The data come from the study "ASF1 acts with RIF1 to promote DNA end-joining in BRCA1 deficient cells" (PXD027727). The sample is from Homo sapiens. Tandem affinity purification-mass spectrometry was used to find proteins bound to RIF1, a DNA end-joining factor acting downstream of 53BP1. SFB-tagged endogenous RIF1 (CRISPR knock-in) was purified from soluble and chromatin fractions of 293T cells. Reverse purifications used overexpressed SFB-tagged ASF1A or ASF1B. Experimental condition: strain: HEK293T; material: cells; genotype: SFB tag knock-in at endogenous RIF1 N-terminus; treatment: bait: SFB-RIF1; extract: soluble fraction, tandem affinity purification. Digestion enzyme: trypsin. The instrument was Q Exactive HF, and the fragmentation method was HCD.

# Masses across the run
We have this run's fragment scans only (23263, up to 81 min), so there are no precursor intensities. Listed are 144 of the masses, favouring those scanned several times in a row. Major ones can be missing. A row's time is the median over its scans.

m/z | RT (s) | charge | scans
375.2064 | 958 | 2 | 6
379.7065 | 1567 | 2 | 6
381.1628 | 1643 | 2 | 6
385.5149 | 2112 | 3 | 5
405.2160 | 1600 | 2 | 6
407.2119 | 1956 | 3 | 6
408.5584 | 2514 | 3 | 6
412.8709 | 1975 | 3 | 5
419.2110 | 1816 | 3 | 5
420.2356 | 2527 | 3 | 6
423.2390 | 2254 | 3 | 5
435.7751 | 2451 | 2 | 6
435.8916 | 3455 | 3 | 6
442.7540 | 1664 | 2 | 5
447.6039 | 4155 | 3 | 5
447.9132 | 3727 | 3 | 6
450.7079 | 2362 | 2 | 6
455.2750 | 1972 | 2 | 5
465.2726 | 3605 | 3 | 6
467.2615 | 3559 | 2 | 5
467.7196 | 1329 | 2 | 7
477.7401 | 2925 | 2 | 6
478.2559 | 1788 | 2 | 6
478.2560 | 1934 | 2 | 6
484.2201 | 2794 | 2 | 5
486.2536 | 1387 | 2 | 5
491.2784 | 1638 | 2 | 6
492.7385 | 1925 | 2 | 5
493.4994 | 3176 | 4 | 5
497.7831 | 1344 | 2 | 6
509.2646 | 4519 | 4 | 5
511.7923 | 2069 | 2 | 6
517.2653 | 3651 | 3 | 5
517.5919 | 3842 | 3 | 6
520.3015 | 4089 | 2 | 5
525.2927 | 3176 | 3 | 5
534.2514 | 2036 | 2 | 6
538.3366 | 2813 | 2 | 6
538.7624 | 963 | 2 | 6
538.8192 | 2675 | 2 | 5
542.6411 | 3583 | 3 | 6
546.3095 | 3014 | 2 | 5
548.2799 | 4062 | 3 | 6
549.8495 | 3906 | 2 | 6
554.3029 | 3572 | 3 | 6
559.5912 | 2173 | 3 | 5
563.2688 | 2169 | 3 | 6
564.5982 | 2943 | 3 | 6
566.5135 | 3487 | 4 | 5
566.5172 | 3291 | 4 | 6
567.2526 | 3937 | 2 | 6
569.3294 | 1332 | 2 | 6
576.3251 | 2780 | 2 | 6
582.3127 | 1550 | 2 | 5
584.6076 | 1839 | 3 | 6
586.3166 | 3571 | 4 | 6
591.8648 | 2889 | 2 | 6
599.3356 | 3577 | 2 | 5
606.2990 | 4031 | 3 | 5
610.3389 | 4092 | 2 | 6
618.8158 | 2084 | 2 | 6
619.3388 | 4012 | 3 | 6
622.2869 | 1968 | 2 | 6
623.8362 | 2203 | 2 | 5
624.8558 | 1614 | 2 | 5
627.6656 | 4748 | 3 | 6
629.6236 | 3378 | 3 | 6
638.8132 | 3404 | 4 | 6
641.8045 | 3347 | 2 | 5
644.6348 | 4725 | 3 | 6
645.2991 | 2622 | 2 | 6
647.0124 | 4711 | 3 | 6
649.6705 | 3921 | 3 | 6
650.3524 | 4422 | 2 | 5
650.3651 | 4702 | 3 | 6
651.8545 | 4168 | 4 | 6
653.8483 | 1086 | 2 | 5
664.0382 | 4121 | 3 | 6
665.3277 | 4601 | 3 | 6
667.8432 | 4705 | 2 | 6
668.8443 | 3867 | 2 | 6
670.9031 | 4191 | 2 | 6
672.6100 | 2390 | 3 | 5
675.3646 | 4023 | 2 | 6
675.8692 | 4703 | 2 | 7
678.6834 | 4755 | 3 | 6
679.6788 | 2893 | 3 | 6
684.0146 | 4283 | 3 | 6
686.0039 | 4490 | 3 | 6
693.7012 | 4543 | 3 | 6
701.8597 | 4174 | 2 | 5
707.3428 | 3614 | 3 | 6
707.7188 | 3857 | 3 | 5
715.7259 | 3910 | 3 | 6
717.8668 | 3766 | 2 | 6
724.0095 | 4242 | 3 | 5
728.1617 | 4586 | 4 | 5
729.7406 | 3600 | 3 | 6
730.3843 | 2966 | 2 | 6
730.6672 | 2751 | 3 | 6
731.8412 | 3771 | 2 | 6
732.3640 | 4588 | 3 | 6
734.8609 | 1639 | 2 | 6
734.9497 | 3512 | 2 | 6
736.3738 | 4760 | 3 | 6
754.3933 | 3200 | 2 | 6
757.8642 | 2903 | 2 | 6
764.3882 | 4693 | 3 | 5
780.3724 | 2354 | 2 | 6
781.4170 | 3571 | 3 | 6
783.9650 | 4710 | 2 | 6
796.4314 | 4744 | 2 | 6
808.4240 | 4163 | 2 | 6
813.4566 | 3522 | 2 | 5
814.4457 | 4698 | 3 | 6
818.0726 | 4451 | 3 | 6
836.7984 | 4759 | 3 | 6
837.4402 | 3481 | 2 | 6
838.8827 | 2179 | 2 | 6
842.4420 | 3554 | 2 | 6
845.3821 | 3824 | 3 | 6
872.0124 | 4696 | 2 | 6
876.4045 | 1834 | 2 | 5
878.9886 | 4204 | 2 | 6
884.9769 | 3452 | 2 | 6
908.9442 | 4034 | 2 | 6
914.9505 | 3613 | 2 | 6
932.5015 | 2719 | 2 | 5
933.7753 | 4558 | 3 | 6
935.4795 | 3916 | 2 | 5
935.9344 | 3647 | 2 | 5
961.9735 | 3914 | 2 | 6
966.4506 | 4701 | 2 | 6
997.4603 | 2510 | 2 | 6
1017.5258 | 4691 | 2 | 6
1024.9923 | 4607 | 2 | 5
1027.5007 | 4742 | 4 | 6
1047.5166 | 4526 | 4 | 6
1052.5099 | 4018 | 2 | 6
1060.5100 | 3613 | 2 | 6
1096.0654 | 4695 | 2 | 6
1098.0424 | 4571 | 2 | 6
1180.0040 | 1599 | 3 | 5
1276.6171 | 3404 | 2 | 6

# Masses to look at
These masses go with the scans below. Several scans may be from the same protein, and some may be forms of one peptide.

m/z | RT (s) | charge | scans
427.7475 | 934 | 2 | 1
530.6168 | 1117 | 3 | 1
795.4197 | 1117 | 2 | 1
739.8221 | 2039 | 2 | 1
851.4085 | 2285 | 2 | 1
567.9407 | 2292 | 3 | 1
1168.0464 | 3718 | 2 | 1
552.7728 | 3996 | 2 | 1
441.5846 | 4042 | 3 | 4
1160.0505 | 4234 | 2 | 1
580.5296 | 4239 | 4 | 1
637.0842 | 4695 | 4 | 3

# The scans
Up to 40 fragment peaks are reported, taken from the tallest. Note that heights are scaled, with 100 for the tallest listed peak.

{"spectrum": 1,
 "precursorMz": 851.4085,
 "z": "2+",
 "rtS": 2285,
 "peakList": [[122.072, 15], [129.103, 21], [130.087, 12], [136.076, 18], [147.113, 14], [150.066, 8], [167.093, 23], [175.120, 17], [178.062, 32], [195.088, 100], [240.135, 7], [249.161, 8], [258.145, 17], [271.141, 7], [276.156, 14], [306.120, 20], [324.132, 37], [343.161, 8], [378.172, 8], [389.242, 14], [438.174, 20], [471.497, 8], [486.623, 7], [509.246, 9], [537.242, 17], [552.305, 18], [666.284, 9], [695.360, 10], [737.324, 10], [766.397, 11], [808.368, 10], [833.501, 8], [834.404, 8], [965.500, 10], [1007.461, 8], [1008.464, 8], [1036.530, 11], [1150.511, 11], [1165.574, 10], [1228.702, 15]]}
Potential peptides:
  GHENVEAAQAE[+14.0157]YIEK (prob. 90%)
Peak annotations: 147.113 y1 | 276.156 y2 | 389.242 y3 | 552.305 y4 | 695.360 y5 | 766.397 y6 | 965.500 y8 | 1036.530 y9 | 1165.574 y10 | 195.088 b2 | 324.132 b3 | 438.174 b4 | 537.242 b5 | 666.284 b6 | 737.324 b7 | 808.368 b8 | 1007.461 b10 | 1150.511 b11 | 129.103 y1-H2O | 130.087 y1-NH3 | 258.145 y2-H2O | 306.120 b3-H2O | 167.093 a2 | 509.246 a5 | 271.141 internal-AAQ | 343.161 internal-ENV | 136.076 Y immonium | 1008.464 b10 iso1

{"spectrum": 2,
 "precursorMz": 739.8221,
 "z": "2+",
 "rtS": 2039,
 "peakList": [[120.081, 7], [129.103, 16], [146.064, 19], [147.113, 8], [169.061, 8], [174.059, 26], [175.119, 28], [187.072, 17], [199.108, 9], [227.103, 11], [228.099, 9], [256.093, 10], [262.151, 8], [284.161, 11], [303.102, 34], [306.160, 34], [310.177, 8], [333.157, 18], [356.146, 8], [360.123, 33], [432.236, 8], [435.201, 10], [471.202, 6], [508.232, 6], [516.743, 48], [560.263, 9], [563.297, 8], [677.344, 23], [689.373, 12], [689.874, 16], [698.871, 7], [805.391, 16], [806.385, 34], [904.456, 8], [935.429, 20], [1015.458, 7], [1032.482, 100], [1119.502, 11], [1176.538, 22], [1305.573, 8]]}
Potential peptides:
  [+42.0106]-MEGSPEENKEMR (prob. 90%)
Peak annotations: 175.119 y1 | 306.160 y2 | 435.201 y3 | 563.297 y4 | 677.344 y5 | 806.385 y6 | 935.429 y7 | 1032.482 y8 | 516.743 y8++ | 1119.502 y9 | 560.263 y9++ | 1176.538 y10 | 1305.573 y11 | 174.059 b1 | 303.102 b2 | 360.123 b3 | 1015.458 y8-NH3 | 508.232 y8-NH3++ | 146.064 a1 | 169.061 internal-EG-H2O | 187.072 internal-EG | 199.108 internal-PE-CO | 227.103 internal-PE | 356.146 internal-PEE

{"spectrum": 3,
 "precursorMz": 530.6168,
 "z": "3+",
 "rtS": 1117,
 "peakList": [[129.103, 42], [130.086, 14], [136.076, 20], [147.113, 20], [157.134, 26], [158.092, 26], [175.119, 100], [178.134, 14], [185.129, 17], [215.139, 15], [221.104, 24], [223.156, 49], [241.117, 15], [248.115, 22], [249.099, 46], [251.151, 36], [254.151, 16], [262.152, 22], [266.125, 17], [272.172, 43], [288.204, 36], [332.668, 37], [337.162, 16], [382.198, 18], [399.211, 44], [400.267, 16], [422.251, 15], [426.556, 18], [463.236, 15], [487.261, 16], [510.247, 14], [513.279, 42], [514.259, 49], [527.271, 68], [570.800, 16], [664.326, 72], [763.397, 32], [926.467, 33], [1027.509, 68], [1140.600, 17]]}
Potential peptides:
  LAQHITYVHQHSR (prob. 99%)
Peak annotations: 175.119 y1 | 262.152 y2 | 399.211 y3 | 527.271 y4 | 664.326 y5 | 332.668 y5++ | 763.397 y6 | 926.467 y7 | 1027.509 y8 | 514.259 y8++ | 1140.600 y9 | 570.800 y9++ | 426.556 y10+++ | 185.129 b2 | 158.092 y1-NH3 | 510.247 y4-NH3 | 157.134 a2 | 215.139 internal-IT | 223.156 internal-HI-CO | 251.151 internal-HI | 266.125 internal-QH | 337.162 internal-AQH | 136.076 Y immonium

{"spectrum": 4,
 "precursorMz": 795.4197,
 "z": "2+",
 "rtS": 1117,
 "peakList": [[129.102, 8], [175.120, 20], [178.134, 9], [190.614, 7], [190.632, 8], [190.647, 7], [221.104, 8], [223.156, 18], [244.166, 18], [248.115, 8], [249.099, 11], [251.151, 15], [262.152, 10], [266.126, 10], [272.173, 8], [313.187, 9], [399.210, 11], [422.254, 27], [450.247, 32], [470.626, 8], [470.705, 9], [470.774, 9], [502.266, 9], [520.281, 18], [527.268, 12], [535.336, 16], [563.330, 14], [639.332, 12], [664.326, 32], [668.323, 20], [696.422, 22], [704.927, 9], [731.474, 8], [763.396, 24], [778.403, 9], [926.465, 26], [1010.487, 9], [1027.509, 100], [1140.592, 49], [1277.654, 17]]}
The same neutral mass as scan 3, in a different charge state and at about the same time. Recurring here: that scan's y2, y3, y4, y5, y6, y7, y8 and y9.
Potential peptides:
  LAQHITYVHQHSR (prob. 99%)
Peak annotations: 175.120 y1 | 262.152 y2 | 399.210 y3 | 527.268 y4 | 664.326 y5 | 763.396 y6 | 926.465 y7 | 1027.509 y8 | 1140.592 y9 | 1277.654 y10 | 639.332 y10++ | 313.187 b3 | 450.247 b4 | 563.330 b5 | 1010.487 y8-NH3 | 422.254 a4 | 535.336 a5 | 223.156 internal-HI-CO | 251.151 internal-HI | 266.126 internal-QH

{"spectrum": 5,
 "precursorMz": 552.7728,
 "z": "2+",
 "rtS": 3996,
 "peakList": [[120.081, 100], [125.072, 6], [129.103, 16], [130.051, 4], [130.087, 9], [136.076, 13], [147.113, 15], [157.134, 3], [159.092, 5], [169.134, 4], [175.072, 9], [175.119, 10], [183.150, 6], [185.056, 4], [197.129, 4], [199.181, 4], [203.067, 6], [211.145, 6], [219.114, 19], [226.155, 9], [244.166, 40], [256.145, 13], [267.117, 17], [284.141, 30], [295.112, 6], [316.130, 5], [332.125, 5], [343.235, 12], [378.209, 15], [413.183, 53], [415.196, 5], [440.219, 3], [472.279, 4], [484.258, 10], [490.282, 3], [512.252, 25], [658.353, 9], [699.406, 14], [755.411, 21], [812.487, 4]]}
Potential peptides:
  DSFPWEVPK (prob. 99%)
Peak annotations: 147.113 y1 | 244.166 y2 | 343.235 y3 | 472.279 y4 | 658.353 y5 | 755.411 y6 | 378.209 y6++ | 203.067 b2 | 129.103 y1-H2O | 130.087 y1-NH3 | 226.155 y2-H2O | 185.056 b2-H2O | 332.125 b3-H2O | 175.072 a2 | 169.134 internal-VP-CO | 197.129 internal-VP | 256.145 internal-PW-CO | 284.141 internal-PW | 316.130 internal-WE | 413.183 internal-PWE | 415.196 internal-WEV | 512.252 internal-PWEV | 120.081 F immonium | 159.092 W immonium

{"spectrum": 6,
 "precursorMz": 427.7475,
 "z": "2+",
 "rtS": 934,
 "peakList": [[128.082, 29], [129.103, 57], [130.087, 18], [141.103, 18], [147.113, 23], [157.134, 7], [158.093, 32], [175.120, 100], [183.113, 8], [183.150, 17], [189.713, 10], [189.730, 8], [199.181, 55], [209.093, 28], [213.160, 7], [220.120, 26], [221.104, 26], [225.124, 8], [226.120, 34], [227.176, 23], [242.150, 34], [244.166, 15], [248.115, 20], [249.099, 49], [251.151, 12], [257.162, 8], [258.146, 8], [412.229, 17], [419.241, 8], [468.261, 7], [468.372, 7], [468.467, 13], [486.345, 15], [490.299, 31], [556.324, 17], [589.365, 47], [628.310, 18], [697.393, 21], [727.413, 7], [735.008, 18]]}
Potential peptides:
  QHVTTLR (prob. 95%)
Peak annotations: 175.120 y1 | 490.299 y4 | 589.365 y5 | 158.093 y1-NH3 | 248.115 b2-H2O | 249.099 b2-NH3 | 419.241 parent-NH3++

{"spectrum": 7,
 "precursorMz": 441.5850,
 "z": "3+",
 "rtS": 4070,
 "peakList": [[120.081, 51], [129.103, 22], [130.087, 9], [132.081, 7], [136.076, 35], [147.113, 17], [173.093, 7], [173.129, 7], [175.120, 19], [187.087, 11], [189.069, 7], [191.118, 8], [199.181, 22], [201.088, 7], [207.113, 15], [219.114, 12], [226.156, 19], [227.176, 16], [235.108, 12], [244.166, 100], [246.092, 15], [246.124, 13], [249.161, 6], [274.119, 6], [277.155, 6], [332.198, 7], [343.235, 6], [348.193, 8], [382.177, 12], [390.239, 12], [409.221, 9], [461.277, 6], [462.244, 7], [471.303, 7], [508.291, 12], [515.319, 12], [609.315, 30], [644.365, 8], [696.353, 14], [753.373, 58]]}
Potential peptides:
  LLYAFAEATVPK (prob. 99%)
Peak annotations: 147.113 y1 | 244.166 y2 | 343.235 y3 | 515.319 y5 | 644.365 y6 | 227.176 b2 | 390.239 b3 | 461.277 b4 | 129.103 y1-H2O | 130.087 y1-NH3 | 226.156 y2-H2O | 249.161 y5-H2O++ | 199.181 a2 | 173.093 internal-AT | 191.118 internal-AF-CO | 201.088 internal-AE | 207.113 internal-YA-CO | 219.114 internal-AF | 235.108 internal-YA | 277.155 internal-LY | 348.193 internal-LYA | 382.177 internal-YAF | 120.081 F immonium | 136.076 Y immonium

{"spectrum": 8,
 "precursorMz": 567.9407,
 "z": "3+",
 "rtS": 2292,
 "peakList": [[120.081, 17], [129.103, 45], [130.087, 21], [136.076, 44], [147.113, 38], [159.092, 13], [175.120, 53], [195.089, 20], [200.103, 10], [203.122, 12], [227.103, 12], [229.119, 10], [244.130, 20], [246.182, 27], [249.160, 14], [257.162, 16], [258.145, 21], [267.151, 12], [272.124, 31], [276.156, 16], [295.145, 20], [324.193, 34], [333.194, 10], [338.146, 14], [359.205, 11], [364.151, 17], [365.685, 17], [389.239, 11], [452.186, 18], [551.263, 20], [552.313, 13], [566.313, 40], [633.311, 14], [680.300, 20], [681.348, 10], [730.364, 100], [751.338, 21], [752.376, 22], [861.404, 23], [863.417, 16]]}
The same neutral mass as scan 1, at another charge and at about the same time. A modification may sit on another residue here, which would move the fragments between the two sites. The peaks in common include that scan's b2, y1, y2 and y3.
Potential peptides:
  GHE[+14.0157]NVEAAQAEYIEK (prob. 90%)
Peak annotations: 147.113 y1 | 276.156 y2 | 389.239 y3 | 681.348 y5 | 752.376 y6 | 195.089 b2 | 338.146 b3 | 452.186 b4 | 551.263 b5 | 680.300 b6 | 751.338 b7 | 129.103 y1-H2O | 130.087 y1-NH3 | 258.145 y2-H2O | 863.417 y7-NH3 | 272.124 internal-EAA | 364.151 internal-AEY | 136.076 Y immonium

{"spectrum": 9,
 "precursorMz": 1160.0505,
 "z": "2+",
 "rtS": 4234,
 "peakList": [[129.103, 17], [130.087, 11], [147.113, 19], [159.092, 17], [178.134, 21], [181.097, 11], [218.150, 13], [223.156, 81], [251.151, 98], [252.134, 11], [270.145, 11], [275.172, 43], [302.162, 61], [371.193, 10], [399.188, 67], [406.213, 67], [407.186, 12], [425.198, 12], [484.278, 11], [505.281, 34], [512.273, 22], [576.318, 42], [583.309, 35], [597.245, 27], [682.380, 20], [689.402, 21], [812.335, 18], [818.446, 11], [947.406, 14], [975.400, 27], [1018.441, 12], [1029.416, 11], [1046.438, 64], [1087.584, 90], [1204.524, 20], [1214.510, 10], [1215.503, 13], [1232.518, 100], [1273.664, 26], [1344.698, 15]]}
Potential peptides:
  HLC[+71.0371]GDTNYAWPTAEIAVMGAK (prob. 90%)
Peak annotations: 147.113 y1 | 218.150 y2 | 275.172 y3 | 406.213 y4 | 505.281 y5 | 576.318 y6 | 689.402 y7 | 818.446 y8 | 1087.584 y11 | 1273.664 y12 | 1344.698 y13 | 251.151 b2 | 425.198 b3 | 597.245 b5 | 812.335 b7 | 975.400 b8 | 1046.438 b9 | 1232.518 b10 | 129.103 y1-H2O | 130.087 y1-NH3 | 407.186 b3-H2O | 1029.416 b9-NH3 | 1214.510 b10-H2O | 223.156 a2 | 947.406 a8 | 1018.441 a9 | 1204.524 a10 | 252.134 internal-PTA-H2O | 270.145 internal-PTA | 399.188 internal-PTAE | 512.273 internal-PTAEI | 583.309 internal-PTAEIA | 159.092 W immonium | 1215.503 b10-H2O iso1

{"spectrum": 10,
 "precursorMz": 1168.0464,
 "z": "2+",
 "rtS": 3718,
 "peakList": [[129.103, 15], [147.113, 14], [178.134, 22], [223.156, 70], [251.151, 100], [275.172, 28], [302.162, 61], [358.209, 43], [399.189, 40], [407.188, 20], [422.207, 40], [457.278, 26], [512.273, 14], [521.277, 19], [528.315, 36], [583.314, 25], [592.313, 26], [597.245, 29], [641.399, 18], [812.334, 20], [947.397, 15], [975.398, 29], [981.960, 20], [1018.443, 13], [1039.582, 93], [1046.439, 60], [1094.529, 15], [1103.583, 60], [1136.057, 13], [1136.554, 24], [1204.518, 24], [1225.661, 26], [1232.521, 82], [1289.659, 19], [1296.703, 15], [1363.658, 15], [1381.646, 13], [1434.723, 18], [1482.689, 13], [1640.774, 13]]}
Compared with scan 9, this peptide measures about 15.99 Da heavier. Shared peaks include that scan's b2, b5, b7, b8, b9, b10, y1 and y3. Moved by the same mass: scan 9's y4 to 422.207, y5 to 521.277, y6 to 592.313, y11 to 1103.583, y12 to 1289.659.
Potential peptides:
  HLC[+71.0371]GDTNYAWPTAEIAVM[+15.9949]GAK (prob. 90%)
Peak annotations: 147.113 y1 | 275.172 y3 | 422.207 y4 | 521.277 y5 | 592.313 y6 | 1103.583 y11 | 1289.659 y12 | 251.151 b2 | 597.245 b5 | 812.334 b7 | 975.398 b8 | 1046.439 b9 | 1232.521 b10 | 129.103 y1-H2O | 358.209 y4-CH4SO | 457.278 y5-CH4SO | 528.315 y6-CH4SO | 641.399 y7-CH4SO | 1039.582 y11-CH4SO | 1225.661 y12-CH4SO | 1296.703 y13-CH4SO | 407.188 b3-H2O | 223.156 a2 | 1018.443 a9 | 1204.518 a10 | 1136.057 parent-CH4SO++ | 399.189 internal-PTAE | 512.273 internal-PTAEI | 583.314 internal-PTAEIA | 1136.554 parent-CH4SO++ iso1

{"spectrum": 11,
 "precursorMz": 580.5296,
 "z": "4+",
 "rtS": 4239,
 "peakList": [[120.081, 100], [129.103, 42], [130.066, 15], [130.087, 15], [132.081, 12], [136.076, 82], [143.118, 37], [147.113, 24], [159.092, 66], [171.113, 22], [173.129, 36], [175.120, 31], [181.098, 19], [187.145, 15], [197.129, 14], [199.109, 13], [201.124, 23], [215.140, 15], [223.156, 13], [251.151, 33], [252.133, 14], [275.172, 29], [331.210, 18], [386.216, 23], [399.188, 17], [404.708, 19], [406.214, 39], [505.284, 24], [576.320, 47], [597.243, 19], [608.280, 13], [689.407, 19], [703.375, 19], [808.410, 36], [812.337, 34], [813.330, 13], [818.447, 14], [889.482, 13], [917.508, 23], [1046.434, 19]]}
The same neutral mass as scan 9, in a different charge state and at about the same time. Shared peaks include scan 9's b9, y1, y3, y4, y5, y6, y7 and y8.
Potential peptides:
  HLC[+71.0371]GDTNYAWPTAEIAVMGAK (prob. 90%)
Peak annotations: 147.113 y1 | 275.172 y3 | 406.214 y4 | 505.284 y5 | 576.320 y6 | 689.407 y7 | 818.447 y8 | 889.482 y9 | 251.151 b2 | 597.243 b5 | 812.337 b7 | 1046.434 b9 | 129.103 y1-H2O | 130.087 y1-NH3 | 201.124 y2-NH3 | 223.156 a2 | 143.118 internal-AV-CO | 171.113 internal-AV | 181.098 internal-PT-H2O | 199.109 internal-PT | 399.188 internal-PTAE | 136.076 Y immonium | 159.092 W immonium

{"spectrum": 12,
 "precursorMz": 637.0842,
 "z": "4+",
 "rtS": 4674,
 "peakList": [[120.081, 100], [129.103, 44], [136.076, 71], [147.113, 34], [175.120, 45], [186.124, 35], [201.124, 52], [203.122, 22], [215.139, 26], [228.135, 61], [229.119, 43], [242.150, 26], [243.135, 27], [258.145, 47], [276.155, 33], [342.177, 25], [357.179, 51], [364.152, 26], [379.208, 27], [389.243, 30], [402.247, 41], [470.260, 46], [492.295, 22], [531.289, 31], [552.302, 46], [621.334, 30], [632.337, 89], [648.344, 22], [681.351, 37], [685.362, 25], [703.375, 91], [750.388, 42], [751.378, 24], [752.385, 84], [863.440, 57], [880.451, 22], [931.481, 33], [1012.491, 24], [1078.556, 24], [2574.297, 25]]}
Relative to scan 1, this peptide measures about 843.51 Da heavier. The peaks in common include that scan's y1, y2, y3 and y4.
Potential peptides:
  GAVEIIFKGHENVEAAQAEYIEK (prob. 90%)
Peak annotations: 147.113 y1 | 276.155 y2 | 389.243 y3 | 552.302 y4 | 681.351 y5 | 752.385 y6 | 880.451 y7 | 228.135 b3 | 357.179 b4 | 470.260 b5 | 648.344 b12++ | 129.103 y1-H2O | 258.145 y2-H2O | 186.124 internal-KG | 201.124 internal-VE-CO | 215.139 internal-EI-CO | 229.119 internal-VE | 243.135 internal-EI | 342.177 internal-AAQA | 364.152 internal-AEY | 120.081 F immonium | 136.076 Y immonium

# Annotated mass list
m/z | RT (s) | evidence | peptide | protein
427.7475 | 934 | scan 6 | QHVTTLR | PRC1
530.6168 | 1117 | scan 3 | LAQHITYVHQHSR | MCM7
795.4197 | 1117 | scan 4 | LAQHITYVHQHSR | MCM7
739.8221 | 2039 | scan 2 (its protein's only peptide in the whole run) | [+42.0106]-MEGSPEENKEMR | ACACA (rests on one peptide)
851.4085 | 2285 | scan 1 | GHENVEAAQAE[+14.0157]YIEK | PCCB
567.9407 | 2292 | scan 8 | GHE[+14.0157]NVEAAQAEYIEK | PCCB
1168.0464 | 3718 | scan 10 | HLC[+71.0371]GDTNYAWPTAEIAVM[+15.9949]GAK | PCCB
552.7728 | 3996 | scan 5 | DSFPWEVPK | MAT2A
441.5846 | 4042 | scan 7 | LLYAFAEATVPK | PCCB
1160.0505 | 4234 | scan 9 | HLC[+71.0371]GDTNYAWPTAEIAVMGAK | PCCB
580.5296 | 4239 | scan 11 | HLC[+71.0371]GDTNYAWPTAEIAVMGAK | PCCB
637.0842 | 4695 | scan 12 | GAVEIIFKGHENVEAAQAEYIEK | PCCB

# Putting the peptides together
- Scans 1, 7, 8, 9, 10, 11 and 12: 4 peptides of Propionyl-CoA carboxylase beta chain, mitochondrial (PCCB, P05166). These scans cover residues 415-426 and 446-489 of its 539 residues.